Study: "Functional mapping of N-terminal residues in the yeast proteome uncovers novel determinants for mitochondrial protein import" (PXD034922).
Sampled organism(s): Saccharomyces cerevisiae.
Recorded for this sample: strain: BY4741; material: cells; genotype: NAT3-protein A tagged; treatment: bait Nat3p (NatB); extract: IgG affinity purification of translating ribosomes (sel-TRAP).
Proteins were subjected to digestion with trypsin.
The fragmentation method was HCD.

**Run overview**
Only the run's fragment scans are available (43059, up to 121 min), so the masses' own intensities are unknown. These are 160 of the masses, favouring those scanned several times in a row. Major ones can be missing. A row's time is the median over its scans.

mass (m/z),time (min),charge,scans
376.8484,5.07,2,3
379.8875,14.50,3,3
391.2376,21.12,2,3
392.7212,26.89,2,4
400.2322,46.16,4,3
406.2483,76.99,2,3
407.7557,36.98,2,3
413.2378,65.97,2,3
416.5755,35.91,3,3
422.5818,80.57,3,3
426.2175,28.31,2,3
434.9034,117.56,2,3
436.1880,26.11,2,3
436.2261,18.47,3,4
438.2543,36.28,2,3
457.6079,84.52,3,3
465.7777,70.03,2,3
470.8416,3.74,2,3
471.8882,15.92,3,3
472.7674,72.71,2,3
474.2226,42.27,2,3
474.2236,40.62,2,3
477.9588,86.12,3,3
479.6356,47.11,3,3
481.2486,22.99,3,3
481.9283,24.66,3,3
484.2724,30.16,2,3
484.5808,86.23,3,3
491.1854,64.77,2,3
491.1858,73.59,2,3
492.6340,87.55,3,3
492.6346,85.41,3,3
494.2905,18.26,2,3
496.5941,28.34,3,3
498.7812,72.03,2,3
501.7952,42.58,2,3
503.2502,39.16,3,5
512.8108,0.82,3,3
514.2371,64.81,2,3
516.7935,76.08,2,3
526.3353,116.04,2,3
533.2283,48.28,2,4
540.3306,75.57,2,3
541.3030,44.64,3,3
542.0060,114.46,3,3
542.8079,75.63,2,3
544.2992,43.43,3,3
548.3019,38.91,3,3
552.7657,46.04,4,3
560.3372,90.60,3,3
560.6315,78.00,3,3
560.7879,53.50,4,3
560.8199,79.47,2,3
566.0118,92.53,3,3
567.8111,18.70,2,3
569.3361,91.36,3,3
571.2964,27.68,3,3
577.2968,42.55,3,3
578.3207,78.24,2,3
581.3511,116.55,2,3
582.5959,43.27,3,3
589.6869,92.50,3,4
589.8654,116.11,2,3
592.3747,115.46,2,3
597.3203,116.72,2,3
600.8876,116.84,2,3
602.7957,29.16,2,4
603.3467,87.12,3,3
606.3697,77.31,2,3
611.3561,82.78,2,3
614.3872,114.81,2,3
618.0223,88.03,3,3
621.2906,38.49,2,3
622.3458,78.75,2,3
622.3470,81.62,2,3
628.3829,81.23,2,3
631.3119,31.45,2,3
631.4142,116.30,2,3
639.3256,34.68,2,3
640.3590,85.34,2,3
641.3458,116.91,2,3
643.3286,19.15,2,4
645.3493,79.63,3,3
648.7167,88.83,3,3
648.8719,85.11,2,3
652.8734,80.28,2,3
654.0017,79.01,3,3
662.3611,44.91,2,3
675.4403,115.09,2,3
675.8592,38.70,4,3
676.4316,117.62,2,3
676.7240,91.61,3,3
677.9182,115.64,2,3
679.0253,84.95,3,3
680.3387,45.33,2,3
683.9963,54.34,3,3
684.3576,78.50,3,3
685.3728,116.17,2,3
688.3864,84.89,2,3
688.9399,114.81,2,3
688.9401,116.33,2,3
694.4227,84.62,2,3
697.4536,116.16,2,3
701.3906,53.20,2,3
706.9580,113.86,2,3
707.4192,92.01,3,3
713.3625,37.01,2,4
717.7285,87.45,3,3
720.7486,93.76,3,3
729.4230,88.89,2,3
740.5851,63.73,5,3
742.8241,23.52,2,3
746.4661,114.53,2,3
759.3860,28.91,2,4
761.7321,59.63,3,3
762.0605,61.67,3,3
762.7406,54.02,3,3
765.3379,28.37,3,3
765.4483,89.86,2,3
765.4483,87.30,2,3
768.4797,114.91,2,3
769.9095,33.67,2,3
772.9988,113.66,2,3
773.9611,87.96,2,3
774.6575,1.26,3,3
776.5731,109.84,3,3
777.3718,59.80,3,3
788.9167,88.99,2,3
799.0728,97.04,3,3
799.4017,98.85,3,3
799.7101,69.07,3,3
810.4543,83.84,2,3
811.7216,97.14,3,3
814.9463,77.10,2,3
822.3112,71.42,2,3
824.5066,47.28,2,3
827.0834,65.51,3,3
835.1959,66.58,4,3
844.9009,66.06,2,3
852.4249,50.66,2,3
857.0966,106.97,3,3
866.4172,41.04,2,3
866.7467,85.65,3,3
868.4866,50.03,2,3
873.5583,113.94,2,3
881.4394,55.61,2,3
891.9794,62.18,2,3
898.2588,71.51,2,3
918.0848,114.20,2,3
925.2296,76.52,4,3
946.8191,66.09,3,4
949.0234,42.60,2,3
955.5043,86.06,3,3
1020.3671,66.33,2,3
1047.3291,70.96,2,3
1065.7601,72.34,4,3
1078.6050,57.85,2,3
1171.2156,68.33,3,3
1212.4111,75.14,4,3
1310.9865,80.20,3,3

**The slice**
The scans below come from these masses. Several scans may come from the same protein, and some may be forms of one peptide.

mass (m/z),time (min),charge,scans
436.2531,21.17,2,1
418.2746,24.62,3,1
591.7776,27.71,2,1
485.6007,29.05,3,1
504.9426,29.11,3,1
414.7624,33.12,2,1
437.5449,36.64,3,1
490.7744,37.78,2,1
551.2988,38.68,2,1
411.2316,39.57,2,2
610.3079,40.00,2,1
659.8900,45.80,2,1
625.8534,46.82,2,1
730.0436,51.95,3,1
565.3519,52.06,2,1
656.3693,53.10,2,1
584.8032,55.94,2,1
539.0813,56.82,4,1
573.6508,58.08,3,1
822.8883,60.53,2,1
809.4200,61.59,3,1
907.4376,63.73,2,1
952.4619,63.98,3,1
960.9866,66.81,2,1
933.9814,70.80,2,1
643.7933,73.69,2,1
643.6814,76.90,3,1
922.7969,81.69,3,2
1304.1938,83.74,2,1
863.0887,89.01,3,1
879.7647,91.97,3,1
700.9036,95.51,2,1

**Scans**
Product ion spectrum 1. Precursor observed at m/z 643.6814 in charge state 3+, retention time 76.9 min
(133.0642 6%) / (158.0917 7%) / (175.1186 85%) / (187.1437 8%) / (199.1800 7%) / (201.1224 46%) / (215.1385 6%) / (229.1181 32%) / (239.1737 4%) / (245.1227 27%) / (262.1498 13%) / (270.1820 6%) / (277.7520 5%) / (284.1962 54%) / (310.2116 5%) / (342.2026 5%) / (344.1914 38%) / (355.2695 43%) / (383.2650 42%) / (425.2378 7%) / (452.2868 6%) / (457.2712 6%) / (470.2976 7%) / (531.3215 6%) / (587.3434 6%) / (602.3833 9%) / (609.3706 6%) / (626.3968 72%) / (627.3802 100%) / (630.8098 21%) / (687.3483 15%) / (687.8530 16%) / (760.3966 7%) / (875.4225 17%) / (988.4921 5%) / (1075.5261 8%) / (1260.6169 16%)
Sequence: DLLTLLGGASIDLDDNKR
Confidence: 0.99
Fragment ions: y1-NH3 at 158.09, y1 at 175.12, a2 at 201.12, b2 at 229.12, int(LLG) at 284.20, b3 at 342.20, b4-H2O at 425.24, y12(2+) at 630.81, y13(2+) at 687.35, y13(2+) isotope at 687.85, y6 at 760.40, y7 at 875.42, y8 at 988.49, y9 at 1075.53, y12 at 1260.62

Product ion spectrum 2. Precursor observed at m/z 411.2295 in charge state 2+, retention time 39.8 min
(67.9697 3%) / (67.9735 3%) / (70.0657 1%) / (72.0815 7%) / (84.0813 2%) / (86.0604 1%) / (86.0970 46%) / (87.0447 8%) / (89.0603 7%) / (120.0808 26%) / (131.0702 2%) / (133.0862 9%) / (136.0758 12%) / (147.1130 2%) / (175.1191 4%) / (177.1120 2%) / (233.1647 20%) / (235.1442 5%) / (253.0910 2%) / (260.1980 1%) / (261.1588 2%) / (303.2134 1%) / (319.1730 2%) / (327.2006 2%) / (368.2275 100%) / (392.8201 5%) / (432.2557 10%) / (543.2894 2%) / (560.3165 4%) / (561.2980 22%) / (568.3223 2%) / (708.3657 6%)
Sequence: LFELSGR
Confidence: 0.98
Fragment ions: immonium L/I at 86.10, immonium F at 120.08, y1 at 175.12, a2 at 233.16, b2 at 261.16, y3 at 319.17, y4 at 432.26, y5-H2O at 543.29, y5 at 561.30, y6 at 708.37

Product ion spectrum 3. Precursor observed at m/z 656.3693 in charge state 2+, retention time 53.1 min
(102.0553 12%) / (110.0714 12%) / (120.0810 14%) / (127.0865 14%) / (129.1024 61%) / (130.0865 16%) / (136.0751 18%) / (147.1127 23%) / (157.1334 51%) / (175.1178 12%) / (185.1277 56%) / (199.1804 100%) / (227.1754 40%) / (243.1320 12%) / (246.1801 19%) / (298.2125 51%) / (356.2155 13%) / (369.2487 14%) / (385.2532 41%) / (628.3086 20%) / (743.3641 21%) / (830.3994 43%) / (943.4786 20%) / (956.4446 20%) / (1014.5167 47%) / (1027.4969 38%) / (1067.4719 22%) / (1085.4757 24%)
Sequence: ALIAISNEDPLR
Confidence: 0.99
Fragment ions: immonium E at 102.06, a2 at 157.13, y1 at 175.12, b2 at 185.13, int(LI-CO) at 199.18, int(LI) at 227.18, b3 at 298.21, b4 at 369.25, y3 at 385.25, y6 at 743.36, y7 at 830.40, y8 at 943.48, y9 at 1014.52

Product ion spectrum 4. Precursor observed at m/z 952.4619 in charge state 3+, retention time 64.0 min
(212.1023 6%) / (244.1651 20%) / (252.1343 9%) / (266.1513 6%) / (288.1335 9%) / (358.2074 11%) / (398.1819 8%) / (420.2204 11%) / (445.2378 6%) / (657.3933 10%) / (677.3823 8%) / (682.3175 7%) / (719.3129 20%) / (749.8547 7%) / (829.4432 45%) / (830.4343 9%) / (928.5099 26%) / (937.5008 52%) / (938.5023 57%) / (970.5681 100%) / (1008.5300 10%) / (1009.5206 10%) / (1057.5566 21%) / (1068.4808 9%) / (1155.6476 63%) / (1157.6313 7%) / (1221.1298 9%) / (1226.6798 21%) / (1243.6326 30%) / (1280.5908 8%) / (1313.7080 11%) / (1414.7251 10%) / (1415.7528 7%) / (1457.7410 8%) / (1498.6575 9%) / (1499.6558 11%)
Sequence: WTQSLANETTHETIWEVGDLVSNPK
Confidence: 0.90
Fragment ions: y2 at 244.17, b2 at 288.13, y3 at 358.21, b3-H2O at 398.18, y4 at 445.24, y6 at 657.39, y8 at 829.44, y9 at 928.51, y10 at 1057.56, y11 at 1243.63, y13 at 1457.74, b13 at 1499.66

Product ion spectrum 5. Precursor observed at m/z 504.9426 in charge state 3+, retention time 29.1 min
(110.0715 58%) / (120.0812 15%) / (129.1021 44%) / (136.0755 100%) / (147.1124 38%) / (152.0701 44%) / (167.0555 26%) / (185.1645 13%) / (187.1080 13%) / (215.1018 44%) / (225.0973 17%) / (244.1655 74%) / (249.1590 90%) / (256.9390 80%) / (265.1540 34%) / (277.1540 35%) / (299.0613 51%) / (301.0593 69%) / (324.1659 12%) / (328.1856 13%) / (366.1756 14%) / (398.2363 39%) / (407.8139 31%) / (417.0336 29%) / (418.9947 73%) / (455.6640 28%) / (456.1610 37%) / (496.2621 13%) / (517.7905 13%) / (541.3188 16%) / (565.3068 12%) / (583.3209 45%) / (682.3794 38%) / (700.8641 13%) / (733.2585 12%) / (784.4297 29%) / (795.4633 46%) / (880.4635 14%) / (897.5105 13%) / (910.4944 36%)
Sequence: not identified

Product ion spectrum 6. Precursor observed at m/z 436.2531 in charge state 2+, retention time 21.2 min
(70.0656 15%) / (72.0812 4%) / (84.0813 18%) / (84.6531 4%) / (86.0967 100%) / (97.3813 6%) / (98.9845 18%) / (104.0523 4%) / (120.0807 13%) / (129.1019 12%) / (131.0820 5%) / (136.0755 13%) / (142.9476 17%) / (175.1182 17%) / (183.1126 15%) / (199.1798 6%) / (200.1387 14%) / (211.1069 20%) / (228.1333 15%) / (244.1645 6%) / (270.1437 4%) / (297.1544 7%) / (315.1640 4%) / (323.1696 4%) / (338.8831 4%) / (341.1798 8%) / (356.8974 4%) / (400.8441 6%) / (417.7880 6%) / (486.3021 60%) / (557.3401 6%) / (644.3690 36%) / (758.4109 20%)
Sequence: LNSAPTLR
Confidence: 0.99
Fragment ions: immonium P at 70.07, immonium L/I at 86.10, y1 at 175.12, a2 at 200.14, b2-NH3 at 211.11, b2 at 228.13, int(APT) at 270.14, b3-H2O at 297.15, b3 at 315.16, y4 at 486.30, y5 at 557.34, y6 at 644.37, y7 at 758.41

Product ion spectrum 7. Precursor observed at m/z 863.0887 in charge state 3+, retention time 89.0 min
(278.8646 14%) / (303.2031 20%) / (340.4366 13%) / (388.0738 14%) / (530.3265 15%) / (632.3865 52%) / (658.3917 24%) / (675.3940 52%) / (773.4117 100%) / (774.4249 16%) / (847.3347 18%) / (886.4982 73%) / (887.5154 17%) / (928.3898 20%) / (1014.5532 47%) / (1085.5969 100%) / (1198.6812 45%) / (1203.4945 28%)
Sequence: ATVDDETDVEQWLAQIDQNIGVK
Confidence: 0.90
Fragment ions: y3 at 303.20, y5 at 530.33, y6 at 658.39, y7 at 773.41, b8 at 847.33, y8 at 886.50, b9-H2O at 928.39, y9 at 1014.55, y10 at 1085.60, y11 at 1198.68, b11 at 1203.49

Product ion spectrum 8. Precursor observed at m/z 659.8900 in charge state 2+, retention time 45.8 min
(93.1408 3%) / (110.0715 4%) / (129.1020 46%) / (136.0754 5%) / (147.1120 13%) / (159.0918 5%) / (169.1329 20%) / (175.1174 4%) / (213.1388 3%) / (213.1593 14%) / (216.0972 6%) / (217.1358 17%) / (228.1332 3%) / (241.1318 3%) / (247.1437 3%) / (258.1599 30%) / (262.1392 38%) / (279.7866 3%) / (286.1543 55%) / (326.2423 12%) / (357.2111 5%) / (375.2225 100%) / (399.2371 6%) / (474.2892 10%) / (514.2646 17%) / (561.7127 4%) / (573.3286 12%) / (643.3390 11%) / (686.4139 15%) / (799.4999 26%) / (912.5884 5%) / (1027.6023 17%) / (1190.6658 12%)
Sequence: KYDIIISTPLR
Confidence: 0.99
Fragment ions: immonium Y at 136.08, y1 at 175.12, y5 at 573.33, y6 at 686.41, y7 at 799.50, y8 at 912.59, y9 at 1027.60, y10 at 1190.67

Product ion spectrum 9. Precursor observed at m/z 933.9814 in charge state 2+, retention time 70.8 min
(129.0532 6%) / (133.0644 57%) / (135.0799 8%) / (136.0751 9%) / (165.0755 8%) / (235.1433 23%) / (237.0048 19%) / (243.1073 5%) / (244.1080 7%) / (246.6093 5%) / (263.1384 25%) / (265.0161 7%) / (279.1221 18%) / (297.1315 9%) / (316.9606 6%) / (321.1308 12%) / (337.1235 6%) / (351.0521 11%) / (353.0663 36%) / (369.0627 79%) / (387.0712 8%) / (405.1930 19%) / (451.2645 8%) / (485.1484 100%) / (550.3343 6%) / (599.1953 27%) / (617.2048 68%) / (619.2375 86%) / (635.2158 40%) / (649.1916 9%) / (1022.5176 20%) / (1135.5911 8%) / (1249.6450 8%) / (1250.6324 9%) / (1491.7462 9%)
Sequence: YVINQNLDDIEVYLR
Confidence: 0.90
Fragment ions: immonium Y at 136.08, a2 at 235.14, b2 at 263.14, y3 at 451.26, y4 at 550.33, y8 at 1022.52, y9 at 1135.59, y10 at 1249.65, y12 at 1491.75

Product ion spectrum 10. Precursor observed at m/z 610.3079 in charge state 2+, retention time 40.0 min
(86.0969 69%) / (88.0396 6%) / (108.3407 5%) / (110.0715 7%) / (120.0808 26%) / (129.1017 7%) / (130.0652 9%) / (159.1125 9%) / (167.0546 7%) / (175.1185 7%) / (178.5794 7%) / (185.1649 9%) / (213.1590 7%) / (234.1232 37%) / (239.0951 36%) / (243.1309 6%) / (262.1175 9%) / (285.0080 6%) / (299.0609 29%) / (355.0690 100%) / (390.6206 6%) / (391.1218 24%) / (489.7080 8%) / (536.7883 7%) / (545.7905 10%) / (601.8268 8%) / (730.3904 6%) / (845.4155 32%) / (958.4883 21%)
Sequence: NFIDEQNAIR
Confidence: 0.90
Fragment ions: immonium L/I at 86.10, immonium D at 88.04, immonium F at 120.08, y1 at 175.12, a2 at 234.12, b2 at 262.12, y6 at 730.39, y7 at 845.42, y8 at 958.49

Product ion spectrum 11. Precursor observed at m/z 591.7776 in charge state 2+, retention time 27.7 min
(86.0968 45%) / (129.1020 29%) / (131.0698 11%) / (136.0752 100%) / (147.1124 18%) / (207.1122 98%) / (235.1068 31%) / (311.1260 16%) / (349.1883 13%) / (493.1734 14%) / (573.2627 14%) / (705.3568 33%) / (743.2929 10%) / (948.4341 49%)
Sequence: AYNEENIAMK
Confidence: 0.90
Fragment ions: immonium L/I at 86.10, y1-H2O at 129.10, immonium Y at 136.08, y1 at 147.11, a2 at 207.11, b2 at 235.11, y3 at 349.19, y6 at 705.36, y8 at 948.43

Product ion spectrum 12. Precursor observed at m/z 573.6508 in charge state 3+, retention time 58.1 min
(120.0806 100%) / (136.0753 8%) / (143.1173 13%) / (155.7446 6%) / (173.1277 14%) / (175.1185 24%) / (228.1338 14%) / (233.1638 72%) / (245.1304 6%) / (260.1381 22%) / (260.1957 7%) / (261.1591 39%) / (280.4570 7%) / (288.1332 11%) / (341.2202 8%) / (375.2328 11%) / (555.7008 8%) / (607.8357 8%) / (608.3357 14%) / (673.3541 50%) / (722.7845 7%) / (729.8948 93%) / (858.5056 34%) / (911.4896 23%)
Sequence: FLIMFRPPVQDTVR
Confidence: 0.90
Fragment ions: immonium F at 120.08, y1 at 175.12, int(VQ) at 228.13, a2 at 233.16, int(IM) at 245.13, b2 at 261.16, y3 at 375.23, y10(2+) at 607.84, y11(2+) at 673.35, y12(2+) at 729.89, y8 at 911.49

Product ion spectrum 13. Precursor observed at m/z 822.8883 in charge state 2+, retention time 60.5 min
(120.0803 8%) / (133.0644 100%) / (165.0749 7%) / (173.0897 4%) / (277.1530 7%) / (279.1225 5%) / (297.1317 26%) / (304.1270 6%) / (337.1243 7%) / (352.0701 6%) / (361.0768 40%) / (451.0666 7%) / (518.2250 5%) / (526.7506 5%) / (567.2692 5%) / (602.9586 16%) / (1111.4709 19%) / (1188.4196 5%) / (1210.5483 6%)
Sequence: FSSIVSNDIDMNFR
Confidence: 0.60
Also possible: something unlisted [0.40]
Fragment ions: immonium F at 120.08, b3-H2O at 304.13, y4 at 567.27, y9 at 1111.47, y10 at 1210.55

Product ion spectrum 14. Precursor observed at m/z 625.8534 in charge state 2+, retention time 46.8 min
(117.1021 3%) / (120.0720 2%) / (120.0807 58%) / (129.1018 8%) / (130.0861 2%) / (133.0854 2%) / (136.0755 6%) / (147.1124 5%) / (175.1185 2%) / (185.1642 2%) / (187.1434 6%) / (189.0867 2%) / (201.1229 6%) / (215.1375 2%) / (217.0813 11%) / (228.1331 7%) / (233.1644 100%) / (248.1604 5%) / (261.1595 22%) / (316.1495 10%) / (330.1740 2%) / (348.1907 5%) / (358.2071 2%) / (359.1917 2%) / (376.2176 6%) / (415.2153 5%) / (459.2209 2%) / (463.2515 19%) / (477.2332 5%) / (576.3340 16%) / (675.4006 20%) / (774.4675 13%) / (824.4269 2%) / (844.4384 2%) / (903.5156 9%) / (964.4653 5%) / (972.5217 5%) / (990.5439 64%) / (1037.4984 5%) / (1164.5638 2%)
Sequence: FISEVVLSQTK
Confidence: 0.99
Fragment ions: immonium F at 120.08, y1-H2O at 129.10, y1-NH3 at 130.09, y1 at 147.11, int(SE-CO) at 189.09, int(IS) at 201.12, int(SE) at 217.08, a2 at 233.16, y2 at 248.16, b2 at 261.16, int(SEV) at 316.15, b3 at 348.19, y3-H2O at 358.21, y3-NH3 at 359.19, y3 at 376.22, int(SEVV) at 415.22, b4-H2O at 459.22, y4 at 463.25, b4 at 477.23, y5 at 576.33, y6 at 675.40, y7 at 774.47, y8 at 903.52, y9 at 990.54

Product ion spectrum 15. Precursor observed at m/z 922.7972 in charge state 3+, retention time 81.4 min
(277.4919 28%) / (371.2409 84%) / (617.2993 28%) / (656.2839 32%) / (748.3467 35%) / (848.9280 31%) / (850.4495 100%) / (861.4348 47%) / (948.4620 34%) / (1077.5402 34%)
Sequence: KAMFSATIPSNVEEIAQSIMMDPVR at M+1
Confidence: 0.90
Fragment ions: y3 at 371.24, y5 at 617.30, int(PSNVEE) at 656.28, y6 at 748.35, b8 at 850.45, y7 at 861.43, y8 at 948.46

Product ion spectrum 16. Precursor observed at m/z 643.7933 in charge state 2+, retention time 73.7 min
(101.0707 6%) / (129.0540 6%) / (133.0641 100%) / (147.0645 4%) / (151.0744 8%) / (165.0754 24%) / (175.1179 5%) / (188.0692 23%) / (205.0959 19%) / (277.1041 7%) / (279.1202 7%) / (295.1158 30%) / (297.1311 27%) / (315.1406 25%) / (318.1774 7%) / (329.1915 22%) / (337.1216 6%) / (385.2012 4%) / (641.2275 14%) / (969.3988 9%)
Sequence: HDWSDISQLW
Confidence: 0.90
Fragment ions: immonium Q at 101.07, y1 at 205.10, y2 at 318.18, b5 at 641.23, b8 at 969.40

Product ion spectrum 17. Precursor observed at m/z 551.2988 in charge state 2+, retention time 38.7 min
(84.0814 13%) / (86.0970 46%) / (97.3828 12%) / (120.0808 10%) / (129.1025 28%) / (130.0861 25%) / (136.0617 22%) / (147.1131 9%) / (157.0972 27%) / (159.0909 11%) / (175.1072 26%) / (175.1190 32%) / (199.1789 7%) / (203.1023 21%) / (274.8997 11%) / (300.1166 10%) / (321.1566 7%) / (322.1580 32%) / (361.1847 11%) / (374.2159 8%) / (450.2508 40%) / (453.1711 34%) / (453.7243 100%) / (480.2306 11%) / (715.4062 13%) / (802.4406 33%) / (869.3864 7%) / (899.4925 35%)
Sequence: TTPSDLLAQR
Confidence: 0.99
Fragment ions: immonium L/I at 86.10, a2 at 175.11, y1 at 175.12, b2 at 203.10, int(PSD) at 300.12, y3 at 374.22, y8(2+) at 450.25, y6 at 715.41, y7 at 802.44, y8 at 899.49

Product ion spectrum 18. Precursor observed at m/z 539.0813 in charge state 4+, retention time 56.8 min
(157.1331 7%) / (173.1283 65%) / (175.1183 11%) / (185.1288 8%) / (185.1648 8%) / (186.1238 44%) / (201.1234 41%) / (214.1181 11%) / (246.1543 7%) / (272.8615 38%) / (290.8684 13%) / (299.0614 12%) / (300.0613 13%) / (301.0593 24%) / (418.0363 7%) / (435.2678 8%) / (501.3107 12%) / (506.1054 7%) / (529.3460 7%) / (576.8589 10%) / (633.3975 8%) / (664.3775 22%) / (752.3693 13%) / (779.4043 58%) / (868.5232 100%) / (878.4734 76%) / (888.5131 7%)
Sequence: LKPYTTLALVGKPELGILAR
Confidence: 0.90
Fragment ions: y1 at 175.12, y2 at 246.15, b9(2+) at 501.31, y5 at 529.35, y11(2+) at 576.86, y12(2+) at 633.40, y8 at 868.52, b8 at 888.51

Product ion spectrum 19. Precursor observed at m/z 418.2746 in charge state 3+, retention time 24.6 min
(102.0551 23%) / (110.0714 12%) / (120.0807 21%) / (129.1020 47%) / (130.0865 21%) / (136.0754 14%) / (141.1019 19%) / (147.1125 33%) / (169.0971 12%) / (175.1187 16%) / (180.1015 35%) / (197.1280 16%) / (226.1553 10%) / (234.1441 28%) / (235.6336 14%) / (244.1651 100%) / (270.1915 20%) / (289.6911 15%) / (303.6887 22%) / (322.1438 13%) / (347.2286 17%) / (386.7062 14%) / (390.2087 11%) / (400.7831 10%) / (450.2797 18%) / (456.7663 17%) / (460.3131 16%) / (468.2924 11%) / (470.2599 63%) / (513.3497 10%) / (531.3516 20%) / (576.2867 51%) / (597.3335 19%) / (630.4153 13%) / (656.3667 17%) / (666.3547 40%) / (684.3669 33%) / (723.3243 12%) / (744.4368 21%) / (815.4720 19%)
Sequence: KRPLQVALLSK
Confidence: 0.99
Fragment ions: y1-H2O at 129.10, y1-NH3 at 130.09, y1 at 147.11, y2 at 234.14, b5-NH3(2+) at 303.69, y3 at 347.23, y4 at 460.31, y5 at 531.35, y6 at 630.42

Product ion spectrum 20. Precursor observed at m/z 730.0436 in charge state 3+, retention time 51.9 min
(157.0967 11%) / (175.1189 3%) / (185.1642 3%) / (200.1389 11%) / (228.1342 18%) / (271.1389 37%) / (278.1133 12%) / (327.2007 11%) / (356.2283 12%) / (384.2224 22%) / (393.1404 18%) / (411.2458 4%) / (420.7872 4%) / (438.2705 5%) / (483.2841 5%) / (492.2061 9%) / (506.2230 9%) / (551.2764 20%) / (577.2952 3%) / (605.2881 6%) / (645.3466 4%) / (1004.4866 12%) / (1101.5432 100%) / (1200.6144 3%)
Sequence: GVNLVINYDVPGSSQAYVHR
Confidence: 0.99
Fragment ions: b2 at 157.10, y1 at 175.12, int(NL-CO) at 200.14, int(NL) at 228.13, b3 at 271.14, int(NY) at 278.11, int(VNL) at 327.20, a4 at 356.23, b4 at 384.22, int(NYD) at 393.14, y3 at 411.25, b5 at 483.28, int(NYDV) at 492.21, int(INYD) at 506.22, y10(2+) at 551.28, y5 at 645.35, y9 at 1004.49, y10 at 1101.54, y11 at 1200.61

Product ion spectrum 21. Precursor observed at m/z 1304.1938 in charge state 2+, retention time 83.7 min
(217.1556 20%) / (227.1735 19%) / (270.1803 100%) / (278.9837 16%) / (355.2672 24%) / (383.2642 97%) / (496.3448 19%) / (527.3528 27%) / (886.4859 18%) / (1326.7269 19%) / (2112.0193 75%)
Sequence: GVIILPDTEDDINNIVEETPLLGK
Confidence: 0.90
Fragment ions: int(II) at 227.17, b3 at 270.18, a4 at 355.27, b4 at 383.26, b5 at 496.34, y5 at 527.35, y8 at 886.49, y12 at 1326.73, y19 at 2112.02

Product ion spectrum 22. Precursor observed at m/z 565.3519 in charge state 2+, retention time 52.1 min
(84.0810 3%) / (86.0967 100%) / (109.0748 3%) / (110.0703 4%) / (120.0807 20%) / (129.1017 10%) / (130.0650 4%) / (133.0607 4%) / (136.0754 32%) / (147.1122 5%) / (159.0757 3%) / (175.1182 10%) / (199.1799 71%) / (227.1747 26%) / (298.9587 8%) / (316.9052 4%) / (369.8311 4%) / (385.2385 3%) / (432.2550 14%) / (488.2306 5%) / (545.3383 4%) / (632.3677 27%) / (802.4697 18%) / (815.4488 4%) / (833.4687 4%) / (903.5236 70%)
Sequence: LITGLSIVASR
Confidence: 0.99
Fragment ions: immonium L/I at 86.10, int(TG) at 159.08, y1 at 175.12, a2 at 199.18, b2 at 227.17, b4 at 385.24, y4 at 432.26, y5 at 545.34, y6 at 632.37, y8 at 802.47, y9 at 903.52

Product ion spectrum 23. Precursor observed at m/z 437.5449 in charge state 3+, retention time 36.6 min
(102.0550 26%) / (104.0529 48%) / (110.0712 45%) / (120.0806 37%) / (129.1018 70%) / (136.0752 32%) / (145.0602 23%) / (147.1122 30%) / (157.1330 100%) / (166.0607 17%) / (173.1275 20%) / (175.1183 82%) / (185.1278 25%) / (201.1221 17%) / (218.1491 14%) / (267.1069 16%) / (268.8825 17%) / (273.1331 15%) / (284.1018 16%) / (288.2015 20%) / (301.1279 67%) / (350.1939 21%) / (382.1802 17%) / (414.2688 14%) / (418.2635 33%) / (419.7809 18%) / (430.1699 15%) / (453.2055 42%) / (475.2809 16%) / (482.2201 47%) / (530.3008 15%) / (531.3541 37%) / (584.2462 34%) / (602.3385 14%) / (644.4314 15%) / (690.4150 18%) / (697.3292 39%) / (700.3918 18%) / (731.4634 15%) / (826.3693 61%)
Sequence: ALYHELMYDR
Confidence: 0.99
Fragment ions: immonium E at 102.06, immonium M at 104.05, immonium H at 110.07, immonium Y at 136.08, a2 at 157.13, y1 at 175.12, b2 at 185.13, int(HE) at 267.11, int(YH-CO) at 273.13, int(YH) at 301.13, int(YHE) at 430.17, y3 at 453.21, y7(2+) at 482.22, y4 at 584.25, y5 at 697.33, y6 at 826.37

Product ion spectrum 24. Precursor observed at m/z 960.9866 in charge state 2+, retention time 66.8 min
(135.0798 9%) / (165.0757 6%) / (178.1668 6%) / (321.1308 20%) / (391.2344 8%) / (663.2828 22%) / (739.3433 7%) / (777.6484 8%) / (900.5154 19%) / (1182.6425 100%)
Sequence: EYFEGLPGQPSVLSLER
Confidence: 0.60
Also possible: something unlisted [0.40]
Fragment ions: b6 at 739.34, y8 at 900.52, y11 at 1182.64

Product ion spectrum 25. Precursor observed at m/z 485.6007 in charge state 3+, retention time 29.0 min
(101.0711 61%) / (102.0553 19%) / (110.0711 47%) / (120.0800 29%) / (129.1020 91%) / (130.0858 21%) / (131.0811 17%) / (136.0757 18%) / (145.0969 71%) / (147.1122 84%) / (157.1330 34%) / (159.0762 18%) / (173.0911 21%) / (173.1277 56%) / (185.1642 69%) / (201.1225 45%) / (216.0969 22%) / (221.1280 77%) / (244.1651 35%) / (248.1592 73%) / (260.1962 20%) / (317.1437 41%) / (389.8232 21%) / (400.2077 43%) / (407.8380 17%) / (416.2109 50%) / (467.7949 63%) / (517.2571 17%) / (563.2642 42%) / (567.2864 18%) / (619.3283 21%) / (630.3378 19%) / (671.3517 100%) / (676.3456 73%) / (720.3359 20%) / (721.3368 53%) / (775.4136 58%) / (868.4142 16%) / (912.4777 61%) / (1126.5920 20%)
Sequence: ISQTLHVIGEETK
Confidence: 0.99
Fragment ions: immonium Q at 101.07, immonium E at 102.06, immonium H at 110.07, y1-H2O at 129.10, y1-NH3 at 130.09, y1 at 147.11, a2 at 173.13, b2 at 201.12, int(SQ) at 216.10, y2 at 248.16, int(SQT) at 317.14, y5 at 563.26, y11-NH3(2+) at 619.33, y12(2+) at 671.35, y6 at 676.35, y7 at 775.41, y8 at 912.48, y10 at 1126.59

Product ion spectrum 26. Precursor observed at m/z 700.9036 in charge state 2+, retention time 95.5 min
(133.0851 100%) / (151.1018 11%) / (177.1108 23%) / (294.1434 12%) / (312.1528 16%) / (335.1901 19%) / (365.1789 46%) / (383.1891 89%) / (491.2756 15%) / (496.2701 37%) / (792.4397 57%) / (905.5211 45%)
Sequence: (pyro)-QLSALLSTLGVSTK
Confidence: 0.90
Fragment ions: b3-H2O at 294.14, b3 at 312.15, y3 at 335.19, b4-H2O at 365.18, b4 at 383.19, y5 at 491.28, b5 at 496.27, y8 at 792.44, y9 at 905.52

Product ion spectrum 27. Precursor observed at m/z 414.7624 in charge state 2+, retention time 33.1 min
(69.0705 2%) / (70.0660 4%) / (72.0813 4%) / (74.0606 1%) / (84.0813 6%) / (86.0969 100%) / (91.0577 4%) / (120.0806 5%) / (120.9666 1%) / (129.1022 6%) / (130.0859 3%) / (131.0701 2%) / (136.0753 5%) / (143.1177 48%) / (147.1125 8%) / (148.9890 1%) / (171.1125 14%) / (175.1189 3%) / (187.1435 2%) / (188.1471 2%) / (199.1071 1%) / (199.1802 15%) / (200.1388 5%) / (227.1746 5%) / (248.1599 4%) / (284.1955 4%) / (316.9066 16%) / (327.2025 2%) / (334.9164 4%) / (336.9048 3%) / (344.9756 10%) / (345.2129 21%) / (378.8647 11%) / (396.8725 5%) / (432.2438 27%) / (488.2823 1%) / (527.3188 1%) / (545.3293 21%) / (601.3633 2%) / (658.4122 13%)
Sequence: GLIISPTK
Confidence: 0.99
Fragment ions: immonium P at 70.07, immonium T at 74.06, immonium K-NH3 at 84.08, immonium L/I at 86.10, y1-H2O at 129.10, y1-NH3 at 130.09, a2 at 143.12, y1 at 147.11, b2 at 171.11, int(PT) at 199.11, int(LI-CO) at 199.18, int(LI) at 227.17, y2 at 248.16, b3 at 284.20, y3-H2O at 327.20, y3 at 345.21, y4 at 432.24, y5-H2O at 527.32, y5 at 545.33, y6 at 658.41

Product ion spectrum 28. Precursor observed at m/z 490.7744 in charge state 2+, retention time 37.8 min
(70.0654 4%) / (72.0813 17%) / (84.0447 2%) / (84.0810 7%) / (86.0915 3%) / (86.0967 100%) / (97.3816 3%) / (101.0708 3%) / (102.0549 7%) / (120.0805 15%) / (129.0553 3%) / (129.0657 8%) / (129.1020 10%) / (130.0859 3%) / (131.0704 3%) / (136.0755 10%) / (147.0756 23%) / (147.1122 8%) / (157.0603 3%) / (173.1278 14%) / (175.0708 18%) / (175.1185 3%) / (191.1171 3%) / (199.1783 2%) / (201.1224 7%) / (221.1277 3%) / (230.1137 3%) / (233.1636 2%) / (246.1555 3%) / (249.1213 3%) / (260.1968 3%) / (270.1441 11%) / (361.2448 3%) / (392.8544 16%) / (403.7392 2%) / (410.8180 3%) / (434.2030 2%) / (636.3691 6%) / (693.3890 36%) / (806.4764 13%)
Sequence: SSLGFQTLK
Confidence: 0.99
Fragment ions: immonium Q-NH3 at 84.04, immonium K-NH3 at 84.08, immonium L/I at 86.10, immonium Q at 101.07, immonium F at 120.08, y1-H2O at 129.10, y1-NH3 at 130.09, a2 at 147.08, y1 at 147.11, b2-H2O at 157.06, int(SL-CO) at 173.13, b2 at 175.07, int(SL) at 201.12, int(QT) at 230.11, y2 at 260.20, b3-H2O at 270.14, y3 at 361.24, y7(2+) at 403.74, int(GFQT) at 434.20, y5 at 636.37, y6 at 693.39, y7 at 806.48

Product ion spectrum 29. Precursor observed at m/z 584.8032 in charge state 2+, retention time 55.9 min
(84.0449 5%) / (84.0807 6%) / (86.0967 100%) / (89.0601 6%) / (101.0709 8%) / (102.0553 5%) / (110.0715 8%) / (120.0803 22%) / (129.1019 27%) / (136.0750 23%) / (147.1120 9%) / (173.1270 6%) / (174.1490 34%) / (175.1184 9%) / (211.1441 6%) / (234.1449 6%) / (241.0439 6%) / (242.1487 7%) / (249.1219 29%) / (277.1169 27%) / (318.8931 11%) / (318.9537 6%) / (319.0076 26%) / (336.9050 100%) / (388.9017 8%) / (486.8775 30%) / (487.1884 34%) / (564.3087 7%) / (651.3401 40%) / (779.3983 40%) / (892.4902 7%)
Sequence: EFIQSFIER
Confidence: 0.99
Fragment ions: immonium E-H2O at 84.04, immonium L/I at 86.10, immonium Q at 101.07, a1 at 102.06, immonium F at 120.08, y1 at 175.12, int(IQ) at 242.15, a2 at 249.12, b2 at 277.12, y4 at 564.31, y5 at 651.34, y6 at 779.40, y7 at 892.49

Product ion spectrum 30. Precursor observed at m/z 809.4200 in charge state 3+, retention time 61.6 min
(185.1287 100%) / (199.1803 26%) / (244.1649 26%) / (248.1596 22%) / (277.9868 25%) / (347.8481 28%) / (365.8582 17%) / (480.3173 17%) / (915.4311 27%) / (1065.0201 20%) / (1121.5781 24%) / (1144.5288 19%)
Sequence: ALLSLVDTLHDSDINQDTNITK
Confidence: 0.60
Also possible: something unlisted [0.40]
Fragment ions: b2 at 185.13, y2 at 248.16, b5-H2O at 480.32, y16(2+) at 915.43, y19(2+) at 1065.02, y20(2+) at 1121.58

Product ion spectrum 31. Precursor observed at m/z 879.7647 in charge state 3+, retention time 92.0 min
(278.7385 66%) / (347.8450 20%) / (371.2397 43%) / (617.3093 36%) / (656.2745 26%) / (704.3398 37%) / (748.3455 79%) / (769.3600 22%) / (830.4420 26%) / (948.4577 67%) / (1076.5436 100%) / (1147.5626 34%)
Sequence: AMFSATIPSNVEEIAQSIMMDPVR
Confidence: 0.90
Fragment ions: y3 at 371.24, y5 at 617.31, b7-H2O at 704.34, y6 at 748.35, y8 at 948.46, y9 at 1076.54, y10 at 1147.56

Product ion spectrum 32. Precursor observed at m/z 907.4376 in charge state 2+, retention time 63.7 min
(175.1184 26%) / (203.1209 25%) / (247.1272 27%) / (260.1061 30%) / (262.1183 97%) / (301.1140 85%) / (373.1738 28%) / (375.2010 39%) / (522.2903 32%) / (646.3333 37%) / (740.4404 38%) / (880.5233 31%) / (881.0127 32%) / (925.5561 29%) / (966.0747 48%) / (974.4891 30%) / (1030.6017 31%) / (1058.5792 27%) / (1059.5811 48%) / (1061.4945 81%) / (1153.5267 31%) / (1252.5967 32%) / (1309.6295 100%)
Sequence: FNIWVYQSEPDSSLK at M+1
Confidence: 0.85
Also possible: something unlisted [0.15]
Fragment ions: b2 at 262.12, b3 at 375.20, y6 at 646.33, y10 at 1153.53, y11 at 1252.60

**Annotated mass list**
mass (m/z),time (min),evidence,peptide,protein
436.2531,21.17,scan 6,LNSAPTLR,VTC2
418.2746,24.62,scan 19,KRPLQVALLSK,ROK1
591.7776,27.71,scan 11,AYNEENIAMK,EAF3
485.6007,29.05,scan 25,ISQTLHVIGEETK,PTA1
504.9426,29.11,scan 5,unassigned,-
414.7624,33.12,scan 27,GLIISPTK,ROK1
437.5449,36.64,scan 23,ALYHELMYDR,ROK1
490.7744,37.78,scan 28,SSLGFQTLK,PTA1
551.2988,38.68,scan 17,TTPSDLLAQR,MEC1
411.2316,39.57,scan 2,LFELSGR,PTA1
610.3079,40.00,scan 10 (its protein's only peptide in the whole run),NFIDEQNAIR,FAR3 (rests on one peptide)
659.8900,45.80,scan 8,KYDIIISTPLR,ROK1
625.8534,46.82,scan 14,FISEVVLSQTK,PTA1
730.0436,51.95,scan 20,GVNLVINYDVPGSSQAYVHR,ROK1
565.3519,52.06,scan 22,LITGLSIVASR,PTA1
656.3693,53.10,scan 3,ALIAISNEDPLR,MEC1
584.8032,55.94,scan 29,EFIQSFIER,TMA16
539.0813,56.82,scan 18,LKPYTTLALVGKPELGILAR,MEC1
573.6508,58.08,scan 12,FLIMFRPPVQDTVR,PTA1
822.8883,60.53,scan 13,FSSIVSNDIDMNFR (uncertain),"VTC2, if the peptide is right"
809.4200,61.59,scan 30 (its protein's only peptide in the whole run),ALLSLVDTLHDSDINQDTNITK (uncertain),"APC2, if the peptide is right (rests on one peptide)"
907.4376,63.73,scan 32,FNIWVYQSEPDSSLK at M+1,MEC1
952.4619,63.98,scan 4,WTQSLANETTHETIWEVGDLVSNPK,OSH3
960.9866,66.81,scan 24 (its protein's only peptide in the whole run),EYFEGLPGQPSVLSLER (uncertain),"EUC1, if the peptide is right (rests on one peptide)"
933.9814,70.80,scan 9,YVINQNLDDIEVYLR,MEC1
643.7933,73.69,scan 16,HDWSDISQLW,OSH3
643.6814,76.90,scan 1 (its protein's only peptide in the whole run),DLLTLLGGASIDLDDNKR,YDR132C (rests on one peptide)
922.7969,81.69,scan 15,KAMFSATIPSNVEEIAQSIMMDPVR at M+1,ROK1
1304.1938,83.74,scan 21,GVIILPDTEDDINNIVEETPLLGK,OSH3
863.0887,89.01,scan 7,ATVDDETDVEQWLAQIDQNIGVK,PTA1
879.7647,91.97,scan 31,AMFSATIPSNVEEIAQSIMMDPVR,ROK1
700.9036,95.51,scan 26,(pyro)-QLSALLSTLGVSTK,PTA1

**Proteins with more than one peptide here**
- Scans 2, 7, 12, 14, 22, 25, 26 and 28: 8 peptides of Pre-tRNA-processing protein PTA1 (PTA1, Q01329). These scans cover residues 144-166, 172-182, 319-331, 364-377, 468-478, 596-602 and 738-760 of its 785 residues.
- Scans 3, 9, 17, 18 and 32: 5 peptides of Serine/threonine-protein kinase MEC1 (MEC1, P38111). These scans cover residues 366-380, 1006-1025, 1056-1070, 1394-1403 and 1578-1589 of its 2368 residues.
- Scans 4, 16 and 21: 3 peptides of Oxysterol-binding protein homolog 3 (OSH3, P38713). These scans cover residues 525-548, 868-892 and 987-996 of its 996 residues.
- Scans 8, 15, 19, 20, 23, 27 and 31: 7 peptides of ATP-dependent RNA helicase ROK1 (ROK1, P45818). These scans cover residues 195-202, 224-234, 249-259, 308-332, 387-396 and 440-459 of its 564 residues.